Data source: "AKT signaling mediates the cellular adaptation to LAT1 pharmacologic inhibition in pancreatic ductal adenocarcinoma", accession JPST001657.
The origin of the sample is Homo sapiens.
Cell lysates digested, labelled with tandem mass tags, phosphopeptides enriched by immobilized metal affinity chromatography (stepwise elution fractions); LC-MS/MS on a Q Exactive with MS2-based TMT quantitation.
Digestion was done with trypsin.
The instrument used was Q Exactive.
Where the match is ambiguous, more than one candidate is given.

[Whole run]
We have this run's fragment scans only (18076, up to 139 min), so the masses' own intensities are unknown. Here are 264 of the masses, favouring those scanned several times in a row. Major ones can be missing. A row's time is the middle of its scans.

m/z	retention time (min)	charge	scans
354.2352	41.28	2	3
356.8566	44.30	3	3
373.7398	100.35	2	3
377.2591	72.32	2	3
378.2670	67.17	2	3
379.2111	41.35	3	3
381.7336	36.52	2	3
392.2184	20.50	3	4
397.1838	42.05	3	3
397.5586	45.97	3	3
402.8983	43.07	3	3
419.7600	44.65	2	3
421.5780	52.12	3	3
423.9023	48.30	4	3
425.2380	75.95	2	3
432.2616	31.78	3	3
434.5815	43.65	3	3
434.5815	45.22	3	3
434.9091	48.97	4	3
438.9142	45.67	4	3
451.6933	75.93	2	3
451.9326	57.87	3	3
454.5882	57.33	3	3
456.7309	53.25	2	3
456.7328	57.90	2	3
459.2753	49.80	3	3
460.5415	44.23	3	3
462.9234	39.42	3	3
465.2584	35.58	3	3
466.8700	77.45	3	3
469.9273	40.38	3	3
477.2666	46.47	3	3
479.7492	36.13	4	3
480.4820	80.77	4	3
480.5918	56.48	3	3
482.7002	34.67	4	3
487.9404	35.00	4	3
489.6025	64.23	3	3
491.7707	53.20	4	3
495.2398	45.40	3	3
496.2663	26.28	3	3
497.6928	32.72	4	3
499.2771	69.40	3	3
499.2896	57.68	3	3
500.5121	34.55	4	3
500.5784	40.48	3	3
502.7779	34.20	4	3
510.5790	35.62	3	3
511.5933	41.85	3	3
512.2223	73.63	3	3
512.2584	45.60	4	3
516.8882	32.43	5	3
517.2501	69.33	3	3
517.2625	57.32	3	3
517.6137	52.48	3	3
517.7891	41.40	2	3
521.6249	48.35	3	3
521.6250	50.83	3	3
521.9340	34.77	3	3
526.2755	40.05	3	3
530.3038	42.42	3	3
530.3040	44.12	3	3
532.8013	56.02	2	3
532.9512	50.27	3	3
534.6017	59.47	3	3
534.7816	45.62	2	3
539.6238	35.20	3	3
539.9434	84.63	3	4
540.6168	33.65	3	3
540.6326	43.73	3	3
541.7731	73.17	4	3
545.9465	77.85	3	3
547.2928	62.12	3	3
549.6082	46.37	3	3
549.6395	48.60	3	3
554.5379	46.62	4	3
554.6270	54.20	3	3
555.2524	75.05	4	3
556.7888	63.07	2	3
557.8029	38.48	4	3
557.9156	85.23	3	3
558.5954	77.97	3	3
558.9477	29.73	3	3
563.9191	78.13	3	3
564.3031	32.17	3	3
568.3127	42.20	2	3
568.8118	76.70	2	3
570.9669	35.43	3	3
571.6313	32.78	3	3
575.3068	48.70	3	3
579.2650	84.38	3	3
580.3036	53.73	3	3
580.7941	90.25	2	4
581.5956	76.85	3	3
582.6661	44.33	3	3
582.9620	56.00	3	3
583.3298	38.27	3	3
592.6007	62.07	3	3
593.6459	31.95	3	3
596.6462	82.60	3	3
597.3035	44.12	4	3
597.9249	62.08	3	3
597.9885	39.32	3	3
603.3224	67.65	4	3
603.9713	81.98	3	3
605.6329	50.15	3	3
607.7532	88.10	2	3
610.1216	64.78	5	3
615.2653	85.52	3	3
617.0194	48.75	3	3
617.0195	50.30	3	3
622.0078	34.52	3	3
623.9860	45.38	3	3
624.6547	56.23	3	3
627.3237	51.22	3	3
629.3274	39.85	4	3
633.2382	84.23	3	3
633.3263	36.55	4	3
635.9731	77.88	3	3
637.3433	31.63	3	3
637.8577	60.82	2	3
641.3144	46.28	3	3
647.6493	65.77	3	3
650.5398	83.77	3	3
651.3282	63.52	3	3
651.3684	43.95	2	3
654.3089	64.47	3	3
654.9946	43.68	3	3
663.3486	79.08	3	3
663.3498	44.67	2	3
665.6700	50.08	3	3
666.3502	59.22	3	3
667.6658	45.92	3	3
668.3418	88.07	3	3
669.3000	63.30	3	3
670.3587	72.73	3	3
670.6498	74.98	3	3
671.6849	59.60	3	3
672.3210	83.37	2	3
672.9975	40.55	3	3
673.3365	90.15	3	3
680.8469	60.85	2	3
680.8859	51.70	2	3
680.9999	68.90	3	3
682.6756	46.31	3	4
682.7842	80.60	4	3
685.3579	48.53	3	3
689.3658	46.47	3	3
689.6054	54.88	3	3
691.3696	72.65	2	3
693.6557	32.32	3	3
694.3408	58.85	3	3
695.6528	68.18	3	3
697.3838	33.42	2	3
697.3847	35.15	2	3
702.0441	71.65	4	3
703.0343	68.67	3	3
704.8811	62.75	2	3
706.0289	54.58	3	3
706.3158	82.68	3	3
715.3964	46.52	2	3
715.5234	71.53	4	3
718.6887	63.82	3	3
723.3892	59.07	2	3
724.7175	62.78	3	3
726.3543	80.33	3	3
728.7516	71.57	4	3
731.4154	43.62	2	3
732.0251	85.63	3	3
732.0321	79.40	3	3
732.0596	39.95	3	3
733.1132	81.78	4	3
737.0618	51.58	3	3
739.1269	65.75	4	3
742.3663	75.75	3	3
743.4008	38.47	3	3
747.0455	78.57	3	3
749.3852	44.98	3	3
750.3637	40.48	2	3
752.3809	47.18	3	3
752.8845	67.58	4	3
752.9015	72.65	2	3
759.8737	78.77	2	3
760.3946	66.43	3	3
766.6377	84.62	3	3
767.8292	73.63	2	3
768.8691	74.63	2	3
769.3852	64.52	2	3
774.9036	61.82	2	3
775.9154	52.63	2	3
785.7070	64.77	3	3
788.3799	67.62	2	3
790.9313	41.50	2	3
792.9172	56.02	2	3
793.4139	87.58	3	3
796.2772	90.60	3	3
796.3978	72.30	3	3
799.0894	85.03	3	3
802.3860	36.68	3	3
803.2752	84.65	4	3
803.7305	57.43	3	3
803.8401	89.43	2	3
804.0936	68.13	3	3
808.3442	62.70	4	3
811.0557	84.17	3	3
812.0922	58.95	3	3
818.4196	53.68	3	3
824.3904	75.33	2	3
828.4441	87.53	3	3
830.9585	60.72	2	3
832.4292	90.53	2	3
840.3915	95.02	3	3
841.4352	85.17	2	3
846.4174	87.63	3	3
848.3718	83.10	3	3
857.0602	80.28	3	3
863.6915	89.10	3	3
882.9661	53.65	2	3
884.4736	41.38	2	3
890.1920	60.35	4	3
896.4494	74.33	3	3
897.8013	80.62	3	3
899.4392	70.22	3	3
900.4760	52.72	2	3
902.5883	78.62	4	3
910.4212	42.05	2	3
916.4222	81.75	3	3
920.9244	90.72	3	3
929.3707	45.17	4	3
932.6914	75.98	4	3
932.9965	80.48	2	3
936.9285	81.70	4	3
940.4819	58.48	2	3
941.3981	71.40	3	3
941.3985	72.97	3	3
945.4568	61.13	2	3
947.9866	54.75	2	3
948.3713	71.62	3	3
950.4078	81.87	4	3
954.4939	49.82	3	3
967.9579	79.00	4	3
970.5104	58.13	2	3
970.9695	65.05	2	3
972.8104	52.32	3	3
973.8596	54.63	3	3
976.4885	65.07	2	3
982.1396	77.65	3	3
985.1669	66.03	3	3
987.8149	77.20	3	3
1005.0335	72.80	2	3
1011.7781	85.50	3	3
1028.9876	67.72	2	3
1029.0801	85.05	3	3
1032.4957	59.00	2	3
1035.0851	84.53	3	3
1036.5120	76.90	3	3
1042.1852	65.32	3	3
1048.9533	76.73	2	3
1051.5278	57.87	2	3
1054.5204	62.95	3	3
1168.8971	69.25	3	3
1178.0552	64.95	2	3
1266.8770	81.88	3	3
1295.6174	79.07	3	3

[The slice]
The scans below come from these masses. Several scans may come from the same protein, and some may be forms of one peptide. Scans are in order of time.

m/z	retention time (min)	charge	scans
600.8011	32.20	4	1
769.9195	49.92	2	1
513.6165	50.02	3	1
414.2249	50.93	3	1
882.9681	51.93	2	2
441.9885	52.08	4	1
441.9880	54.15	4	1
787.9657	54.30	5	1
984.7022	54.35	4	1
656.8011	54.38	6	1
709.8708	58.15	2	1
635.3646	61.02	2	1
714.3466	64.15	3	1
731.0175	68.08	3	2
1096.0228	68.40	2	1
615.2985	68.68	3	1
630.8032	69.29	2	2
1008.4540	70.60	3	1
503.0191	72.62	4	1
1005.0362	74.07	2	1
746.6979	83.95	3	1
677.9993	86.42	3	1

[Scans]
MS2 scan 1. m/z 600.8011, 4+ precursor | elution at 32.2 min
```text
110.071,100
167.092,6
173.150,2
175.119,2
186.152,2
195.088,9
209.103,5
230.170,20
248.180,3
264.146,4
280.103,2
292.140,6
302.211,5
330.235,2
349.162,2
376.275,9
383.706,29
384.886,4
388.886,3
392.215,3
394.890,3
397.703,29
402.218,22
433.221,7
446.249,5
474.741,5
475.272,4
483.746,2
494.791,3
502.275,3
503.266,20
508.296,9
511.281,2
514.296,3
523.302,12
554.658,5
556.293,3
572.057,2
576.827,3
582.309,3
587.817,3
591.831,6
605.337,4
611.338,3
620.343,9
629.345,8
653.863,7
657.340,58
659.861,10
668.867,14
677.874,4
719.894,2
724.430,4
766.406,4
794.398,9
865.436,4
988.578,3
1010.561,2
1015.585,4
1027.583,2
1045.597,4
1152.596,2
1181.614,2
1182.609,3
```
Peaks accounted for: 376.275 y_1 +K(+229.16), 302.211 y_3^2+ +AR, 402.218 b_2 +(+229.16)-GD, 503.266 b_3 +T, 657.340 b_5 +PG, 794.398 b_6 +H, 397.703 b_6^2+, 865.436 b_7 +A, 433.221 b_7^2+, 483.746 b_8^2+ +T, 988.578 y_8-H3PO4, 494.791 y_8-H3PO4^2+, 1045.597 y_9-H3PO4, 523.302 y_9-H3PO4^2+, 591.831 y_10-H3PO4^2+, 620.343 y_11-H3PO4^2+, 668.867 y_12-H3PO4^2+, 582.309 b_4-H2O, 474.741 b_8-H2O^2+, 475.272 a_3, 629.345 a_5, 766.406 a_6, 167.092 GH-CO internal, 195.088 GH internal, 209.103 HA internal, 292.140 PGH internal, 349.162 PGHG internal, 110.071 immonium H, 230.170 cleaved tag
Best match: (+229.16)-GDTPGHATPGHGGATSS(+79.97)ARK(+229.16)
Certainty: low
Also possible: (+229.16)-GDTPGHATPGHGGATS(+79.97)SARK(+229.16) [very low]; (+229.16)-GDTPGHATPGHGGAT(+79.97)SSARK(+229.16) [very low]

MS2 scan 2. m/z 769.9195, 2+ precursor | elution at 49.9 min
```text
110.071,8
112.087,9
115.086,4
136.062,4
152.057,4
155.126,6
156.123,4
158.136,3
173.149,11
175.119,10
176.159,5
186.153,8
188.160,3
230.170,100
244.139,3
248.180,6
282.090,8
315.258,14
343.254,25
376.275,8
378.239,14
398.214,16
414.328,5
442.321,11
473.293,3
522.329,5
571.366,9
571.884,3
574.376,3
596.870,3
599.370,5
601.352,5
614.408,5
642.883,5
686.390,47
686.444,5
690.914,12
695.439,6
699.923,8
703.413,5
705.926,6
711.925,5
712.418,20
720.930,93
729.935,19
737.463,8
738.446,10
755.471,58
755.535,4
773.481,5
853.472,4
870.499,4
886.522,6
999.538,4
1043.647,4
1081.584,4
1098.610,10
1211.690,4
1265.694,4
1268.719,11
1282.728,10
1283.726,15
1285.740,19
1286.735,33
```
Peaks accounted for: 175.119 y_1 +R, 343.254 b_1 +(+229.16)-L, 442.321 b_2 +V, 571.366 b_3 +E, 686.390 b_4 +D, 1043.647 b_5 +K(+229.16), 522.329 b_5^2+, 599.370 b_7^2+ +PG, 244.139 y_2-H3PO4, 398.214 y_4-H3PO4, 755.471 y_5-H3PO4, 378.239 y_5-H3PO4^2+, 870.499 y_6-H3PO4, 999.538 y_7-H3PO4, 1098.610 y_8-H3PO4, 315.258 a_1, 414.328 a_2, 720.930 precursor-H3PO4^2+, 473.293 DK(+229.16) internal, 112.087 immonium R-NH3, 230.170 cleaved tag
Best match: (+229.16)-LVEDK(+229.16)PGS(+79.97)R
Certainty: high

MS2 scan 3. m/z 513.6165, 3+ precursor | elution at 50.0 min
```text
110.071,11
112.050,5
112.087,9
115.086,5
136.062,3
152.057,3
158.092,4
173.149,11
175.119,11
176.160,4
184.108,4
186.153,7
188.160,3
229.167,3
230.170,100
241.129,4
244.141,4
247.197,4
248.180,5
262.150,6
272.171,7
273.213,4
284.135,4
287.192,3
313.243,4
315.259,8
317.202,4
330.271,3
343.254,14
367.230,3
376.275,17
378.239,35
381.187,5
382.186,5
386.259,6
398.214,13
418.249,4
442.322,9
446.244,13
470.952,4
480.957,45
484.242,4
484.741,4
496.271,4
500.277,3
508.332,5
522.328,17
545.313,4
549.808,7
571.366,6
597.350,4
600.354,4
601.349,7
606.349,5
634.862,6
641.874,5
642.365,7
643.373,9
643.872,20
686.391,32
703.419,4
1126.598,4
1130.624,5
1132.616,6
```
The same neutral mass as scan 2, in a different charge state and at about the same time. Recurring here: that scan's b_1, b_2, b_3, b_4, b_5^2+ and y_1.
Peaks accounted for: 175.119 y_1 +R, 484.741 y_6^2+, 343.254 b_1 +(+229.16)-L, 442.322 b_2 +V, 571.366 b_3 +E, 686.391 b_4 +D, 522.328 b_5^2+ +K(+229.16), 158.092 y_1-NH3, 244.141 y_2-H3PO4, 398.214 y_4-H3PO4, 378.239 y_5-H3PO4^2+, 500.277 y_7-H3PO4^2+, 549.808 y_8-H3PO4^2+, 315.259 a_1, 480.957 precursor-H3PO4^3+, 112.087 immonium R-NH3, 230.170 cleaved tag
Best match: (+229.16)-LVEDK(+229.16)PGS(+79.97)R
Certainty: high

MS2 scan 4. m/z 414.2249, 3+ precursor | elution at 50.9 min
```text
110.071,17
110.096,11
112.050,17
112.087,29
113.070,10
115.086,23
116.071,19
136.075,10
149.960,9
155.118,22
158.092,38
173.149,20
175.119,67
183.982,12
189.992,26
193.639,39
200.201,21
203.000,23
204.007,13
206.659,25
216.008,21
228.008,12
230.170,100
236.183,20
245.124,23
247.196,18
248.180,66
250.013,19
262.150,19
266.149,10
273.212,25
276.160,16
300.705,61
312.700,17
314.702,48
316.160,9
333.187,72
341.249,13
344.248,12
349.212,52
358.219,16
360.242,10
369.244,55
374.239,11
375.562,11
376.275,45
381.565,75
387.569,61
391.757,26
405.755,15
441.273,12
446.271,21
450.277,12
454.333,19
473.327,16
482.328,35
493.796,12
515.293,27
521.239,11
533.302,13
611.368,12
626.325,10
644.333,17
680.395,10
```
Peaks accounted for: 175.119 y_1 +R, 262.150 y_2 +S, 333.187 y_3 +A, 446.271 y_4 +L, 193.639 b_1^2+ +(+229.16)-R, 314.702 b_3^2+ +LE, 158.092 y_1-NH3, 245.124 y_2-NH3, 316.160 y_3-NH3, 515.293 y_5-H3PO4, 644.333 y_6-H3PO4, 482.328 b_2-NH3, 611.368 b_3-NH3, 349.212 b_4-H3PO4^2+, 405.755 b_5-H3PO4^2+, 441.273 b_6-H3PO4^2+, 381.565 precursor-H3PO4^3+, 112.087 immonium R-NH3, 230.170 cleaved tag
Best match: (+229.16)-RLES(+79.97)LASR
Certainty: high

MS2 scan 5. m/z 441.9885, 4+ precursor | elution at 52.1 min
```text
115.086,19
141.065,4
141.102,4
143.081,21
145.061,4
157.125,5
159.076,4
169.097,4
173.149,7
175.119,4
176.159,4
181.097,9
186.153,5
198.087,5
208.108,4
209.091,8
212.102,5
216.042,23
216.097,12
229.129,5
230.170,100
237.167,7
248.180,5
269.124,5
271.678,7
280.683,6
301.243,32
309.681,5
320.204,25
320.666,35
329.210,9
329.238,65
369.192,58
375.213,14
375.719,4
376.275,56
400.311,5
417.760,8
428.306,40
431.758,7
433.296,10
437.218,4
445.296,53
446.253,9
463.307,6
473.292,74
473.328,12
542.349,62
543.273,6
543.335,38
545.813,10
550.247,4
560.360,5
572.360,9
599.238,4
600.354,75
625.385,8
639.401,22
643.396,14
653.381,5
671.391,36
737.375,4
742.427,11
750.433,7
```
Peaks accounted for: 376.275 y_1 +K(+229.16), 543.273 y_2 +S(+79.97), 320.666 y_3^2+ +P, 737.375 y_4 +P, 369.192 y_4^2+, 329.238 b_1 +(+229.16)-V, 428.306 b_2 +V, 543.335 b_3 +N(+0.98), 600.354 b_4 +G, 671.391 b_5 +A, 742.427 b_6 +A, 445.296 y_2-H3PO4, 542.349 y_3-H3PO4, 271.678 y_3-H3PO4^2+, 639.401 y_4-H3PO4, 320.204 y_4-H3PO4^2+, 653.381 b_5-H2O, 301.243 a_1, 400.311 a_2, 572.360 a_4, 643.396 a_5, 115.086 AA-CO internal, 141.065 AS-H2O internal, 143.081 AA internal, 159.076 AS internal, 198.087 SQ-H2O internal, 216.097 SQ internal, 230.170 cleaved tag
Best match: (+229.16)-VVN(+0.98)GAAASQPPS(+79.97)K(+229.16)
Certainty: medium

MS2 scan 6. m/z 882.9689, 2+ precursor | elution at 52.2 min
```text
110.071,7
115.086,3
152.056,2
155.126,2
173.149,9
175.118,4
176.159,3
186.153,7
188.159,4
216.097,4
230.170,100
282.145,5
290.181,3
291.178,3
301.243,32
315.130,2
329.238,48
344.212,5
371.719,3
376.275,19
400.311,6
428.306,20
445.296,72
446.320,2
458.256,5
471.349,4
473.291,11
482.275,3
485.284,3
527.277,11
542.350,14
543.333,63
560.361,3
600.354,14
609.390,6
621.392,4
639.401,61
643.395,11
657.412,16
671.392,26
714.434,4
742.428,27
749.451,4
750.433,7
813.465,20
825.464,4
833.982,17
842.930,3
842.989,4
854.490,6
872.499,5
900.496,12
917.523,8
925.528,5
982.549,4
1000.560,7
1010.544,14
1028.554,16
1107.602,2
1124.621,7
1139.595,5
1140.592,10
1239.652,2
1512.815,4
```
Peaks accounted for: 376.275 y_1 +K(+229.16), 329.238 b_1 +(+229.16)-V, 428.306 b_2 +V, 543.333 b_3 +N(+0.98), 600.354 b_4 +G, 671.392 b_5 +A, 742.428 b_6 +A, 813.465 b_7 +A, 900.496 b_8 +S, 1028.554 b_9 +Q, 445.296 y_2-H3PO4, 542.350 y_3-H3PO4, 639.401 y_4-H3PO4, 854.490 y_6-H3PO4, 925.528 y_7-H3PO4, 1124.621 y_10-H3PO4, 1239.652 y_11-H3PO4, 1010.544 b_9-H2O, 1107.602 b_10-H2O, 301.243 a_1, 400.311 a_2, 643.395 a_5, 714.434 a_6, 872.499 a_8, 1000.560 a_9, 833.982 precursor-H3PO4^2+, 216.097 SQ internal, 315.130 N(+0.98)GAA internal, 230.170 cleaved tag
Best match: (+229.16)-VVN(+0.98)GAAASQPPS(+79.97)K(+229.16)
Certainty: fairly high

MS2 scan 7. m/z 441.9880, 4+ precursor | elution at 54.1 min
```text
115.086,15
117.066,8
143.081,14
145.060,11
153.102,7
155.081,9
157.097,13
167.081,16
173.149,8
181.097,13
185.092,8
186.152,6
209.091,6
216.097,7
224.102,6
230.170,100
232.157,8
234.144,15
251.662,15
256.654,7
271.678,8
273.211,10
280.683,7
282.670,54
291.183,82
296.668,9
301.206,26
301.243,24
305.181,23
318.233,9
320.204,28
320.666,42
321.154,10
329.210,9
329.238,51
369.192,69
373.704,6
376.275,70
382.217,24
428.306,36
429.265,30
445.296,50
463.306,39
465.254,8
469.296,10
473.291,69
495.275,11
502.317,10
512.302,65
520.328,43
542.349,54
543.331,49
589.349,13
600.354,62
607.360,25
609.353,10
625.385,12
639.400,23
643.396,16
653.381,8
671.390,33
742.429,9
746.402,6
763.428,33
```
Peaks accounted for: 376.275 y_1 +K(+229.16), 463.306 y_2 +S, 232.157 y_2^2+, 520.328 y_3 +G, 607.360 y_4 +S, 301.206 b_1 +(+229.16)-A, 429.265 b_2 +Q, 445.296 y_2-H2O, 502.317 y_3-H2O, 251.662 y_3-H2O^2+, 589.349 y_4-H2O, 512.302 b_3-H3PO4, 609.353 b_4-H3PO4, 763.428 b_6-H3PO4, 273.211 a_1, 230.170 cleaved tag
Best match: (+229.16)-AQT(+79.97)PPGPSLSGSK(+229.16)
Certainty: fairly high

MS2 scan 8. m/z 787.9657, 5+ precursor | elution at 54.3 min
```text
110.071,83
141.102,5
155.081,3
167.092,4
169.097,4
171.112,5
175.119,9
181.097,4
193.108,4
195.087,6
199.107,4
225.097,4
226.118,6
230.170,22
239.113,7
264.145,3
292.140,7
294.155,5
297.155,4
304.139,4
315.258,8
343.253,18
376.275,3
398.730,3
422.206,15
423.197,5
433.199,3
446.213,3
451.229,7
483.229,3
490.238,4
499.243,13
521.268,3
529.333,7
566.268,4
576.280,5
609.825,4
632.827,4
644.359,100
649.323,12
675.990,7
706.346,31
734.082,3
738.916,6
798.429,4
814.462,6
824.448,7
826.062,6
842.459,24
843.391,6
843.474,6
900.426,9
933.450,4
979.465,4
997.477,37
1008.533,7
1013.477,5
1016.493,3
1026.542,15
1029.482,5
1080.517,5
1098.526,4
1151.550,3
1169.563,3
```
Peaks accounted for: 175.119 y_1 +R, 521.268 y_5, 649.323 y_7 +GA, 706.346 y_8 +G, 422.206 y_9^2+ +H, 900.426 y_10 +G, 997.477 y_11 +P, 499.243 y_11^2+, 343.253 b_1 +(+229.16)-I, 529.333 b_2 +W, 644.359 b_3 +D, 842.459 b_5 +PT, 1026.542 b_7 +PS, 632.827 b_9^2+ +HT, 979.465 y_11-H2O, 490.238 y_11-H2O^2+, 1080.517 y_12-H3PO4, 1151.550 y_13-H3PO4, 576.280 y_13-H3PO4^2+, 1013.477 y_22-H3PO4^2+, 824.448 b_5-H2O, 1008.533 b_7-H2O, 315.258 a_1, 814.462 a_5, 141.102 PA-CO internal, 155.081 PG internal, 167.092 GH-CO internal, 169.097 PA internal, 171.112 PT-CO internal, 181.097 PT-H2O internal, 195.087 GH internal, 199.107 PT internal, 225.097 SH internal, 226.118 PAG internal, 239.113 HT internal, 292.140 PGH internal, 297.155 PAGA internal, 423.197 TPSH internal, 483.229 PGRGD internal, 110.071 immonium H, 230.170 cleaved tag
Best match: (+229.16)-IWDPTPSHTPAGAAT(+79.97)PGRGDTPGHAT(+79.97)PGHGGATSSAR
Certainty: low
Also possible: (+229.16)-IWDPTPSHTPAGAAT(+79.97)PGRGDT(+79.97)PGHATPGHGGATSSAR [very low]; (+229.16)-IWDPTPSHT(+79.97)PAGAATPGRGDTPGHAT(+79.97)PGHGGATSSAR [very low]; (+229.16)-IWDPTPSHTPAGAATPGRGDT(+79.97)PGHAT(+79.97)PGHGGATSSAR [very low]

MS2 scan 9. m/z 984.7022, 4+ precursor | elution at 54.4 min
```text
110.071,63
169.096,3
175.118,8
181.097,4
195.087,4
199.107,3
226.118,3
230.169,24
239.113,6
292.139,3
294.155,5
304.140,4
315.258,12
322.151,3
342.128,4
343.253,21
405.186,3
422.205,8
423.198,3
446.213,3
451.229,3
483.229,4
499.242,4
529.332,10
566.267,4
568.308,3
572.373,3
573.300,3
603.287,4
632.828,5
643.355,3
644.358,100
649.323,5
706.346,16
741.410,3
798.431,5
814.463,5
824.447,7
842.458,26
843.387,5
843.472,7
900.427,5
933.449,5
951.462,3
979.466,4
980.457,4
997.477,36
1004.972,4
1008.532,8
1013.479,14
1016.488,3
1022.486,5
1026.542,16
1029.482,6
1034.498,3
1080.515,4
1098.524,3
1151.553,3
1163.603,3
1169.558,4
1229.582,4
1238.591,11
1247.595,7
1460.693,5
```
Peaks accounted for: 175.118 y_1 +R, 649.323 y_7, 706.346 y_8 +G, 422.205 y_9^2+ +H, 900.427 y_10 +G, 997.477 y_11 +P, 499.242 y_11^2+, 1098.524 y_12 +T, 1169.558 y_13 +A, 1460.693 y_16 +PGH, 343.253 b_1 +(+229.16)-I, 529.332 b_2 +W, 644.358 b_3 +D, 741.410 b_4 +P, 842.458 b_5 +T, 1026.542 b_7 +PS, 1163.603 b_8 +H, 632.828 b_9^2+ +T, 979.466 y_11-H2O, 1080.515 y_12-H2O, 1151.553 y_13-H2O, 1013.479 y_22-H3PO4^2+, 824.447 b_5-H2O, 1008.532 b_7-H2O, 573.300 b_8-H2O^2+, 315.258 a_1, 814.463 a_5, 169.096 PA internal, 181.097 PT-H2O internal, 195.087 GH internal, 199.107 PT internal, 226.118 PAG internal, 239.113 HT internal, 292.139 PGH internal, 304.140 PSH-H2O internal, 322.151 PSH internal, 423.198 TPSH internal, 483.229 PGRGD internal, 110.071 immonium H, 230.169 cleaved tag
Best match: (+229.16)-IWDPTPSHTPAGAAT(+79.97)PGRGDT(+79.97)PGHATPGHGGATSSAR
Certainty: low
Also possible: (+229.16)-IWDPTPSHT(+79.97)PAGAAT(+79.97)PGRGDTPGHATPGHGGATSSAR [very low]; (+229.16)-IWDPTPSHT(+79.97)PAGAATPGRGDT(+79.97)PGHATPGHGGATSSAR [very low]

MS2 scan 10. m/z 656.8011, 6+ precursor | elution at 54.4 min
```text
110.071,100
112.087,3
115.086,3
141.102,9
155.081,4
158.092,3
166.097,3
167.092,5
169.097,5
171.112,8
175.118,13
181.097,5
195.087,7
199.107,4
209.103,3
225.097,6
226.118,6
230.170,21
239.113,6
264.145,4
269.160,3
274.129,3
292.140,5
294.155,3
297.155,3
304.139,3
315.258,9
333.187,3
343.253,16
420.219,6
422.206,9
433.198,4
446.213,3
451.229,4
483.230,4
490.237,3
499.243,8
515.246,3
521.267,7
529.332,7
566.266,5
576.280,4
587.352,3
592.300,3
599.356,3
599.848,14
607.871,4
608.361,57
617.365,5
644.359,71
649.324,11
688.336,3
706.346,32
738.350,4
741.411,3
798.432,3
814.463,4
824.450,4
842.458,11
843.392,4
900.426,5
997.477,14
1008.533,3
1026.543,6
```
Peaks accounted for: 175.118 y_1 +R, 333.187 y_3 +SA, 420.219 y_4 +S, 521.267 y_5 +T, 592.300 y_6 +A, 649.324 y_7 +G, 706.346 y_8 +G, 422.206 y_9^2+ +H, 900.426 y_10 +G, 997.477 y_11 +P, 499.243 y_11^2+, 343.253 b_1 +(+229.16)-I, 529.332 b_2 +W, 644.359 b_3 +D, 741.411 b_4 +P, 842.458 b_5 +T, 1026.543 b_7 +PS, 158.092 y_1-NH3, 688.336 y_8-H2O, 490.237 y_11-H2O^2+, 576.280 y_13-H3PO4^2+, 824.450 b_5-H2O, 1008.533 b_7-H2O, 315.258 a_1, 814.463 a_5, 141.102 PA-CO internal, 155.081 PG internal, 167.092 GH-CO internal, 169.097 PA internal, 171.112 PT-CO internal, 181.097 PT-H2O internal, 195.087 GH internal, 199.107 PT internal, 209.103 HA internal, 225.097 SH internal, 226.118 PAG internal, 292.140 PGH internal, 297.155 PAGA internal, 483.230 PGRGD internal, 110.071 immonium H, 112.087 immonium R-NH3, 230.170 cleaved tag
Best match: (+229.16)-IWDPTPSHT(+79.97)PAGAATPGRGDTPGHAT(+79.97)PGHGGATSSAR
Certainty: low
Also possible: (+229.16)-IWDPTPSHTPAGAAT(+79.97)PGRGDTPGHAT(+79.97)PGHGGATSSAR [very low]; (+229.16)-IWDPTPSHTPAGAATPGRGDT(+79.97)PGHAT(+79.97)PGHGGATSSAR [very low]

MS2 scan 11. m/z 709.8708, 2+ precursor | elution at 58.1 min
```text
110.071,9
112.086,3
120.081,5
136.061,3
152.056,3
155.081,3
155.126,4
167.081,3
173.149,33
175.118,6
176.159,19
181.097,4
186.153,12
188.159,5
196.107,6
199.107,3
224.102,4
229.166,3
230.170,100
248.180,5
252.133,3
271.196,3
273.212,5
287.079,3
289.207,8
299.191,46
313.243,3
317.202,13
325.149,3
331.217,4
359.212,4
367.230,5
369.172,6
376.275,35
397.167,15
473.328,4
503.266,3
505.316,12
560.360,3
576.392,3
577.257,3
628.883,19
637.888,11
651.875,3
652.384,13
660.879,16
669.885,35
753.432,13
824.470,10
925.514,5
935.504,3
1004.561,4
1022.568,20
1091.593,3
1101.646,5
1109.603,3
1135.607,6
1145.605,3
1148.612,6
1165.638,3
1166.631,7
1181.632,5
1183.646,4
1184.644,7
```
Peaks accounted for: 376.275 y_1 +K(+229.16), 505.316 y_2 +E, 652.384 y_3 +F, 753.432 y_4 +T, 824.470 y_5 +A, 925.514 y_6 +T, 1022.568 y_7 +P, 397.167 b_1 +(+229.16)-S(+79.97), 1004.561 y_7-H2O, 577.257 b_3-H2O, 369.172 a_1, 660.879 precursor-H3PO4^2+, 120.081 immonium F, 230.170 cleaved tag
Best match: (+229.16)-S(+79.97)PTATFEK(+229.16)
Certainty: high

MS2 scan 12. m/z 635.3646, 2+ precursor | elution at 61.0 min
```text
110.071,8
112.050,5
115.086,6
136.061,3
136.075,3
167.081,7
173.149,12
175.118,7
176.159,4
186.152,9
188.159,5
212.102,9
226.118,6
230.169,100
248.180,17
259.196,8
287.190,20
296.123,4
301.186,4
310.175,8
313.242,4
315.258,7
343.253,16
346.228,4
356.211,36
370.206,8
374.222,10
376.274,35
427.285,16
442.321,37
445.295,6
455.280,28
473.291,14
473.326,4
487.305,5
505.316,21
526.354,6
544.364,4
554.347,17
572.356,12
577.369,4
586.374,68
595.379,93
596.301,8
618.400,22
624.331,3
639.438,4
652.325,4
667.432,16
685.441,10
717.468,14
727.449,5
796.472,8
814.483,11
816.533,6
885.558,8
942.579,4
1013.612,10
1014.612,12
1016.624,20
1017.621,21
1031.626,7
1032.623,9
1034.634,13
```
Peaks accounted for: 376.274 y_1 +K(+229.16), 505.316 y_2 +E, 618.400 y_3 +L, 717.468 y_4 +V, 816.533 y_5 +V, 287.190 b_1 +(+229.16)-G, 652.325 b_4 +S(+79.97)VV, 487.305 y_2-H2O, 885.558 y_6-H3PO4, 356.211 b_2-H3PO4, 455.280 b_3-H3PO4, 554.347 b_4-H3PO4, 667.432 b_5-H3PO4, 796.472 b_6-H3PO4, 259.196 a_1, 624.331 a_4, 586.374 precursor-H3PO4^2+, 230.169 cleaved tag
Best match: (+229.16)-GS(+79.97)VVLEK(+229.16)
Certainty: high

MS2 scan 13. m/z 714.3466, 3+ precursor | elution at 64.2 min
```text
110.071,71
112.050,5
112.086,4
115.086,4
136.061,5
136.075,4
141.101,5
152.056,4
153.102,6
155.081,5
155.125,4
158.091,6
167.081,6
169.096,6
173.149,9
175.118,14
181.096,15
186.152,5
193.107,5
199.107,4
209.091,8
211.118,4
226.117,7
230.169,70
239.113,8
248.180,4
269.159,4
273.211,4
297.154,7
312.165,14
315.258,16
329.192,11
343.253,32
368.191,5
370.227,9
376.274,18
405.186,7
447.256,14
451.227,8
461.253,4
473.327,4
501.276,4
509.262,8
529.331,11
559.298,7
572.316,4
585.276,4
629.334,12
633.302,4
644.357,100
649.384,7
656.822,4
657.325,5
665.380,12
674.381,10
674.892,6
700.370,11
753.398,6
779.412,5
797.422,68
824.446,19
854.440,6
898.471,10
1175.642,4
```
Peaks accounted for: 175.118 y_1 +R, 329.192 y_3 +PG, 501.276 y_5 +AT, 572.316 y_6 +A, 629.334 y_7 +G, 700.370 y_8 +A, 797.422 y_9 +P, 898.471 y_10 +T, 343.253 b_1 +(+229.16)-I, 529.331 b_2 +W, 644.357 b_3 +D, 158.091 y_1-NH3, 312.165 y_3-NH3, 779.412 y_9-H2O, 509.262 y_11-H2O^2+, 824.446 b_5-H3PO4, 315.258 a_1, 141.101 PA-CO internal, 155.081 PG internal, 169.096 PA internal, 181.096 TP-H2O internal, 199.107 TP internal, 211.118 HT-CO internal, 226.117 PAG internal, 239.113 HT internal, 297.154 PAGA internal, 368.191 PAGAA internal, 110.071 immonium H, 112.086 immonium R-NH3, 230.169 cleaved tag
Best match: (+229.16)-IWDPT(+79.97)PSHTPAGAATPGR
Certainty: medium
Also possible: (+229.16)-IWDPTPSHT(+79.97)PAGAATPGR [very low]; (+229.16)-IWDPTPS(+79.97)HTPAGAATPGR [very low]

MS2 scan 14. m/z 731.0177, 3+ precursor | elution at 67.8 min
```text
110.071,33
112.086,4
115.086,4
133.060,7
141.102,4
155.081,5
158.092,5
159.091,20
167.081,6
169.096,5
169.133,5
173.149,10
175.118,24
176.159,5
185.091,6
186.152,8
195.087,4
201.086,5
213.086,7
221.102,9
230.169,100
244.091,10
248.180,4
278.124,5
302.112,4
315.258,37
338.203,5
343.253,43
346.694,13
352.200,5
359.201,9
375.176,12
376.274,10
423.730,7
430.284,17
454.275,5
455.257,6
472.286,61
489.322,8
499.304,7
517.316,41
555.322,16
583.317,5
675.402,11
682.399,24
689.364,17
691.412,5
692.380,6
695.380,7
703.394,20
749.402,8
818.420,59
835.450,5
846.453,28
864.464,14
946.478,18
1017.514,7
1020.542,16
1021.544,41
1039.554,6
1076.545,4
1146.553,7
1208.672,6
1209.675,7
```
Peaks accounted for: 175.118 y_1 +R, 472.286 y_4 +PSL, 343.253 b_1 +(+229.16)-L, 430.284 b_2 +S, 517.316 b_3 +S, 703.394 b_4 +W, 818.420 b_5 +D, 946.478 b_6 +Q, 1017.514 b_7 +A, 1146.553 b_8 +E, 158.092 y_1-NH3, 454.275 y_4-H2O, 455.257 y_4-NH3, 555.322 y_5-H3PO4, 692.380 y_6-H3PO4, 346.694 y_6-H3PO4^2+, 749.402 y_7-H3PO4, 846.453 y_8-H3PO4, 423.730 y_8-H3PO4^2+, 1076.545 y_10-H3PO4, 499.304 b_3-H2O, 315.258 a_1, 489.322 a_3, 675.402 a_4, 155.081 PG internal, 167.081 PS-H2O internal, 185.091 PS internal, 195.087 GH internal, 201.086 AE internal, 244.091 DQ internal, 302.112 WD internal, 110.071 immonium H, 112.086 immonium R-NH3, 159.091 immonium W, 230.169 cleaved tag
Best match: (+229.16)-LSSWDQAETPGHT(+79.97)PSLR
Certainty: high

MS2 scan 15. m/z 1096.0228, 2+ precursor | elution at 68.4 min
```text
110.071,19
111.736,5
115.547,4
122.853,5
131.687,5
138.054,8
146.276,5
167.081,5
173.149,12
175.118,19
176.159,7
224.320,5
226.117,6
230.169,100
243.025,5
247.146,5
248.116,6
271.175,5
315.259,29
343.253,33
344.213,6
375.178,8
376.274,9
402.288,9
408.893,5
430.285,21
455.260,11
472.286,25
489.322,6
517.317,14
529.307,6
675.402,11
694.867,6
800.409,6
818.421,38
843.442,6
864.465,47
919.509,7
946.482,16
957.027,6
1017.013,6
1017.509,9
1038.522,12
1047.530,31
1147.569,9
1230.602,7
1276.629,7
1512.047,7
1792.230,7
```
Same neutral mass as scan 14, at another charge. A modification may sit on another residue here, which would move the fragments between the two sites. Recurring here: scan 14's b_1, b_2, b_3, b_5, b_6, b_7, y_1 and y_4.
Peaks accounted for: 175.118 y_1 +R, 472.286 y_4 +PSL, 864.465 y_8, 343.253 b_1 +(+229.16)-L, 430.285 b_2 +S, 517.317 b_3 +S, 818.421 b_5 +WD, 946.482 b_6 +Q, 1017.509 b_7 +A, 271.175 y_2-NH3, 455.260 y_4-NH3, 800.409 b_5-H2O, 315.259 a_1, 402.288 a_2, 489.322 a_3, 110.071 immonium H, 230.169 cleaved tag
Best match: (+229.16)-LSSWDQAET(+79.97)PGHTPSLR
Certainty: high

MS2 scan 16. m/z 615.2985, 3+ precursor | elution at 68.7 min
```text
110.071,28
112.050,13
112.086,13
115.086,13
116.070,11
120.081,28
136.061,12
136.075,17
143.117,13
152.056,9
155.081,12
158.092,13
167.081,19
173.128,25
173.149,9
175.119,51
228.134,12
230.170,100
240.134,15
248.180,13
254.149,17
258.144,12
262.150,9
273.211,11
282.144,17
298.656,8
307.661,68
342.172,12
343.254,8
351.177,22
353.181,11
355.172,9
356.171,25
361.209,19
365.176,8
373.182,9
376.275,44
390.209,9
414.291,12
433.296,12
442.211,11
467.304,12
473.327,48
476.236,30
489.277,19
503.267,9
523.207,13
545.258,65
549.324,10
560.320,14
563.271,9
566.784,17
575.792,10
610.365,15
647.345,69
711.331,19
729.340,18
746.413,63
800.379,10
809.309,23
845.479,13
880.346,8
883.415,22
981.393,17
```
Peaks accounted for: 175.119 y_1 +R, 262.150 y_2 +S, 390.209 y_3 +Q, 489.277 y_4 +V, 647.345 y_6 +SA, 746.413 y_7 +V, 845.479 y_8 +V, 361.209 b_1 +(+229.16)-M, 476.236 b_2 +D, 158.092 y_1-NH3, 373.182 y_3-NH3, 545.258 b_3-H3PO4, 729.340 b_5-H3PO4, 809.309 b_5-H2O, 800.379 b_6-H3PO4, 880.346 b_6-H2O, 981.393 b_7-H2O, 240.134 VSA-H2O internal, 258.144 VSA internal, 112.086 immonium R-NH3, 230.170 cleaved tag
Best match: (+229.16)-MDS(+79.97)PSATVVSAVQSR
Certainty: fairly high

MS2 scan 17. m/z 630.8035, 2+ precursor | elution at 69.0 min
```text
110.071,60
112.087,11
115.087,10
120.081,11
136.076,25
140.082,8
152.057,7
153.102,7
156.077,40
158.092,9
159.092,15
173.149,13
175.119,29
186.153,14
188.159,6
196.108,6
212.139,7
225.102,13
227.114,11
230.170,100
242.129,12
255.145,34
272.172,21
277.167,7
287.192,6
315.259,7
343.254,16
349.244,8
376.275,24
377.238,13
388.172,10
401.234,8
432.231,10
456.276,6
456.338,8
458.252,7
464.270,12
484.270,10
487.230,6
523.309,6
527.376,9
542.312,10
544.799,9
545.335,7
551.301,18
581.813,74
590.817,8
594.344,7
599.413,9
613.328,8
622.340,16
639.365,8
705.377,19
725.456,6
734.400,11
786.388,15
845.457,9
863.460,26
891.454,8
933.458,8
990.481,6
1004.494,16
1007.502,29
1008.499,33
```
Peaks accounted for: 175.119 y_1 +R, 272.172 y_2 +P, 458.252 y_3 +W, 377.238 b_1 +(+229.16)-F, 464.270 b_2 +S, 551.301 b_3 +S, 622.340 b_4 +A, 158.092 y_1-NH3, 255.145 y_2-NH3, 786.388 y_7-H3PO4, 705.377 b_5-H3PO4, 891.454 b_6-H3PO4, 349.244 a_1, 523.309 a_3, 594.344 a_4, 581.813 precursor-H3PO4^2+, 112.087 immonium R-NH3, 120.081 immonium F, 159.092 immonium W, 230.170 cleaved tag
Best match: (+229.16)-FSSAT(+79.97)WPR
Certainty: high

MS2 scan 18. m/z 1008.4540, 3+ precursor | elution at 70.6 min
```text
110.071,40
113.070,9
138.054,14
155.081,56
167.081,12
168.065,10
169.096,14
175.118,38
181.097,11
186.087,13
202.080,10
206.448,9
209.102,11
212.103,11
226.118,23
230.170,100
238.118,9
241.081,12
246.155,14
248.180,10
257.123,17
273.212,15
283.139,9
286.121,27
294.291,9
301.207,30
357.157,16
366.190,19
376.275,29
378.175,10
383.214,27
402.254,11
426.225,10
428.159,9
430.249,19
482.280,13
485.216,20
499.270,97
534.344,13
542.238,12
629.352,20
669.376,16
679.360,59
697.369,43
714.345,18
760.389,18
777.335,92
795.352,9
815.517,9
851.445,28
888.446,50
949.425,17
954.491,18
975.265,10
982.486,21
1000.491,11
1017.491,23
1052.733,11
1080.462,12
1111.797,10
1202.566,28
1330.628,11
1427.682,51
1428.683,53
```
Peaks accounted for: 175.118 y_1 +R, 246.155 y_2 +A, 383.214 y_3 +H, 482.280 y_4 +V, 629.352 y_5 +F, 760.389 y_6 +M, 888.446 y_8 +GA, 1017.491 y_9 +E, 1202.566 y_11 +GQ, 1330.628 y_13 +GA, 1427.682 y_14 +P, 714.345 y_14^2+, 301.207 b_1 +(+229.16)-A, 430.249 b_2 +E, 795.352 b_5 +S(+79.97)PT, 949.425 b_7 +PG, 1080.462 b_8 +M, 366.190 y_3-NH3, 499.270 b_3-H3PO4, 697.369 b_5-H3PO4, 777.335 b_5-H2O, 851.445 b_7-H3PO4, 982.486 b_8-H3PO4, 273.212 a_1, 402.254 a_2, 155.081 PG internal, 186.087 QG internal, 209.102 HA internal, 226.118 PGA internal, 257.123 AQG internal, 283.139 PGAG internal, 286.121 PGM internal, 357.157 PGMA internal, 485.216 PGMAQ internal, 542.238 PGMAQG internal, 110.071 immonium H, 230.170 cleaved tag, 1428.683 y_14 13C
Best match: (+229.16)-AES(+79.97)PTPGMAQGMEPGAGQEGAMFVHAR
Certainty: high

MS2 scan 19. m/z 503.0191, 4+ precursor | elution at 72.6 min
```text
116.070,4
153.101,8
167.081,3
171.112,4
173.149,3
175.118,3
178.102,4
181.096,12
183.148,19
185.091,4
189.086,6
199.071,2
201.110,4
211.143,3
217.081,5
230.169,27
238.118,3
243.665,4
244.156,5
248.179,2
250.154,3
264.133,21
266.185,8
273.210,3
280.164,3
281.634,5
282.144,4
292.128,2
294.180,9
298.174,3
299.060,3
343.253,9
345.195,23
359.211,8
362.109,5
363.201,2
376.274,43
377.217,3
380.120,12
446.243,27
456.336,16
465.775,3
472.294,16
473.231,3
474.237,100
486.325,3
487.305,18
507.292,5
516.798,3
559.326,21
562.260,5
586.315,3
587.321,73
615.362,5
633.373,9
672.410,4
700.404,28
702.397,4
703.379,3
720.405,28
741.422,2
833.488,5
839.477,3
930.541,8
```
Peaks accounted for: 376.274 y_1 +K(+229.16), 633.373 y_3 +EQ, 720.405 y_4 +S, 833.488 y_5 +I, 930.541 y_6 +P, 465.775 y_6^2+, 345.195 b_1 +(+229.16)-D, 474.237 b_2 +E, 587.321 b_3 +I, 700.404 b_4 +L, 486.325 y_2-H2O, 487.305 y_2-NH3, 244.156 y_2-NH3^2+, 615.362 y_3-H2O, 702.397 y_4-H2O, 703.379 y_4-NH3, 507.292 y_7-H3PO4^2+, 446.243 a_2, 559.326 a_3, 672.410 a_4, 183.148 LP-CO internal, 189.086 SE-CO internal, 199.071 SE-H2O internal, 211.143 LP internal, 217.081 SE internal, 280.164 PIS-H2O internal, 298.174 PIS internal, 362.109 PTT(+79.97)-H2O internal, 380.120 PTT(+79.97) internal, 230.169 cleaved tag
Best match: (+229.16)-DEILPTT(+79.97)PISEQK(+229.16)
Certainty: fairly high
Also possible: (+229.16)-DEILPT(+79.97)TPISEQK(+229.16) [very low]

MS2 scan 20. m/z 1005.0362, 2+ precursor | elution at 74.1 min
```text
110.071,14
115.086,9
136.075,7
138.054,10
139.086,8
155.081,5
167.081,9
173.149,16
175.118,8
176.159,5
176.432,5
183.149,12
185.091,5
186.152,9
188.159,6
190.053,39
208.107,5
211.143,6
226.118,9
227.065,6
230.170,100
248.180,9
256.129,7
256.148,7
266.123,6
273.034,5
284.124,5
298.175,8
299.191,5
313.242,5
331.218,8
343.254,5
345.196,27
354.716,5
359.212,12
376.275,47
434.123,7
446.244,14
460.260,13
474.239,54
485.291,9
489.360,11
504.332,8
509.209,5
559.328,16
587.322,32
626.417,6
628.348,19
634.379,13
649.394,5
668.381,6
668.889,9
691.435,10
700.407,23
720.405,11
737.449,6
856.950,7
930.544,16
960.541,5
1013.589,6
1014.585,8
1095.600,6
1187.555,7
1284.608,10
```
Same neutral mass as scan 19, at another charge. The peaks in common include that scan's b_1, b_2, b_3, b_4, y_1, y_4 and y_6.
Peaks accounted for: 376.275 y_1 +K(+229.16), 504.332 y_2 +Q, 720.405 y_4 +SE, 930.544 y_6 +PI, 345.196 b_1 +(+229.16)-D, 474.239 b_2 +E, 587.322 b_3 +I, 700.407 b_4 +L, 1013.589 y_7-H3PO4, 446.244 a_2, 559.328 a_3, 298.175 PIS internal, 230.170 cleaved tag, 1014.585 y_7-H3PO4 13C
Best match: (+229.16)-DEILPTT(+79.97)PISEQK(+229.16)
Certainty: fairly high
Also possible: (+229.16)-DEILPT(+79.97)TPISEQK(+229.16) [very low]

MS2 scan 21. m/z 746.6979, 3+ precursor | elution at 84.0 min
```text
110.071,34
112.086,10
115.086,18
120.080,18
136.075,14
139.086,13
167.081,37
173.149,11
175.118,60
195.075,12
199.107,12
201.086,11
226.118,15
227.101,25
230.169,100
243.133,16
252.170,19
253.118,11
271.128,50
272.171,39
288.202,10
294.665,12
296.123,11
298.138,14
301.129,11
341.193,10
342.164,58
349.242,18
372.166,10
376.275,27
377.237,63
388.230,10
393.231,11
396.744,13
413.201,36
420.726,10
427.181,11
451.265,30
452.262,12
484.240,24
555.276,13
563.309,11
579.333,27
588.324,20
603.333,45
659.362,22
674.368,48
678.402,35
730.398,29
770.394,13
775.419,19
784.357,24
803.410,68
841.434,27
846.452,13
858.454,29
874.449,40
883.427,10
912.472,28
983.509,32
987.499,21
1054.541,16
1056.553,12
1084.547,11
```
Peaks accounted for: 175.118 y_1 +R, 288.202 y_2 +L, 451.265 y_3 +Y, 588.324 y_4 +H, 294.665 y_4^2+, 659.362 y_5 +A, 730.398 y_6 +A, 858.454 y_7 +Q, 987.499 y_8 +E, 1084.547 y_9 +P, 377.237 b_1 +(+229.16)-F, 603.333 b_3 +PE, 674.368 b_4 +A, 803.410 b_5 +E, 874.449 b_6 +A, 841.434 y_7-NH3, 1056.553 b_8-H3PO4, 349.242 a_1, 775.419 a_5, 846.452 a_6, 199.107 PE-CO internal, 201.086 EA internal, 227.101 PE internal, 298.138 PEA internal, 301.129 HY internal, 372.166 AHY internal, 427.181 PEAE internal, 110.071 immonium H, 112.086 immonium R-NH3, 120.080 immonium F, 136.075 immonium Y, 230.169 cleaved tag
Best match: (+229.16)-FPEAEALS(+79.97)PEQAAHYLR
Certainty: high

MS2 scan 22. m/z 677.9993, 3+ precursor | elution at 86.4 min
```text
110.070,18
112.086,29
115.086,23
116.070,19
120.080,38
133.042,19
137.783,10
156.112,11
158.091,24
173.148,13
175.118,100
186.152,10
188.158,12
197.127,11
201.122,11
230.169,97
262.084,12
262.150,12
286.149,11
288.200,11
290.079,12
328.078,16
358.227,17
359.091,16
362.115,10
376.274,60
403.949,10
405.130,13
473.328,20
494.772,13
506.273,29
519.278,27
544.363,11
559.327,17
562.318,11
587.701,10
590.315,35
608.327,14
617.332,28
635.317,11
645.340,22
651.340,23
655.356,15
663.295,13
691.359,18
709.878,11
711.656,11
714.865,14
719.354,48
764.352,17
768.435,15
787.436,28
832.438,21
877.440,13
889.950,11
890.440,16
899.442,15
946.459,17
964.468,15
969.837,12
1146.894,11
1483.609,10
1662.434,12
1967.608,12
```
Peaks accounted for: 175.118 y_1 +R, 288.200 y_2 +L, 506.273 y_4 +MS, 635.317 y_5 +E, 764.352 y_6 +E, 877.440 y_7 +L, 519.278 b_3 +(+229.16)-MSA, 590.315 b_4 +A, 719.354 b_5 +E, 832.438 b_6 +L, 494.772 b_7^2+ +R, 158.091 y_1-NH3, 946.459 y_8-H3PO4, 608.327 y_10-H3PO4^2+, 714.865 b_11-H3PO4^2+, 562.318 a_4, 691.359 a_5, 645.340 precursor-H3PO4^3+, 112.086 immonium R-NH3, 230.169 cleaved tag
Best match: (+229.16)-MSAAELRS(+79.97)LEEMSLR
Certainty: high

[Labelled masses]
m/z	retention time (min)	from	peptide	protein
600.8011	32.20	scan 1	(+229.16)-GDTPGHATPGHGGATSS(+79.97)ARK(+229.16) (site uncertain)	SF3B1
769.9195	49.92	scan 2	(+229.16)-LVEDK(+229.16)PGS(+79.97)R	SRSF4
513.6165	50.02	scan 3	(+229.16)-LVEDK(+229.16)PGS(+79.97)R	SRSF4
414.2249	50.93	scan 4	(+229.16)-RLES(+79.97)LASR	MYO18A
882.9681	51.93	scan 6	(+229.16)-VVN(+0.98)GAAASQPPS(+79.97)K(+229.16)	SF3B1
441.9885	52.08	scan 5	(+229.16)-VVN(+0.98)GAAASQPPS(+79.97)K(+229.16) (uncertain)	SF3B1, if the peptide is right
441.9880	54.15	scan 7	(+229.16)-AQT(+79.97)PPGPSLSGSK(+229.16)	SRRM2
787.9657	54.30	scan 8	(+229.16)-IWDPTPSHTPAGAAT(+79.97)PGRGDTPGHAT(+79.97)PGHGGATSSAR (only a guess)	SF3B1, if the peptide is right
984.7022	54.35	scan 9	(+229.16)-IWDPTPSHTPAGAAT(+79.97)PGRGDT(+79.97)PGHATPGHGGATSSAR (site uncertain)	SF3B1
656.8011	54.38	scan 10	(+229.16)-IWDPTPSHT(+79.97)PAGAATPGRGDTPGHAT(+79.97)PGHGGATSSAR (only a guess)	SF3B1, if the peptide is right
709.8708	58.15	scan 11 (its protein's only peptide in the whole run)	(+229.16)-S(+79.97)PTATFEK(+229.16)	GPBP1L1 (rests on one peptide)
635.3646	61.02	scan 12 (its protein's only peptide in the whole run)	(+229.16)-GS(+79.97)VVLEK(+229.16)	DOCK11 (rests on one peptide)
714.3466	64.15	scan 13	(+229.16)-IWDPT(+79.97)PSHTPAGAATPGR (site uncertain)	SF3B1
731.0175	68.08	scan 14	(+229.16)-LSSWDQAETPGHT(+79.97)PSLR	SF3B1
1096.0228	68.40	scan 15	(+229.16)-LSSWDQAET(+79.97)PGHTPSLR	SF3B1
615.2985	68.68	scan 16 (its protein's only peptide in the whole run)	(+229.16)-MDS(+79.97)PSATVVSAVQSR	KRT80 (or a close relative) (rests on one peptide)
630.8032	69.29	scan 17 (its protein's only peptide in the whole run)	(+229.16)-FSSAT(+79.97)WPR	MACF1 (rests on one peptide)
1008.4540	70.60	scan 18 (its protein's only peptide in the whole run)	(+229.16)-AES(+79.97)PTPGMAQGMEPGAGQEGAMFVHAR	MON1A (rests on one peptide)
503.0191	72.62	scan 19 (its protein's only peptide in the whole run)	(+229.16)-DEILPTT(+79.97)PISEQK(+229.16) (site uncertain)	RPS3 (rests on one peptide)
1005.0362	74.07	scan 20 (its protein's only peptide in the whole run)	(+229.16)-DEILPTT(+79.97)PISEQK(+229.16) (site uncertain)	RPS3 (rests on one peptide)
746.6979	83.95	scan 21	(+229.16)-FPEAEALS(+79.97)PEQAAHYLR	ERCC6L
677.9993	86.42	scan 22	(+229.16)-MSAAELRS(+79.97)LEEMSLR	MYO18A

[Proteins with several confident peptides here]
- Scans 1, 6, 9, 13, 14 and 15: 5 peptides of Splicing factor 3B subunit 1 (SF3B1, O75533). These scans cover residues 183-195, 215-231 and 253-290 of its 1304 residues. Scans 5, 8 and 10 may belong here too.
- Scans 4 and 22: 2 peptides of Unconventional myosin-XVIIIa (MYO18A, Q92614). These scans cover residues 28-42 and 1840-1847 of its 2054 residues.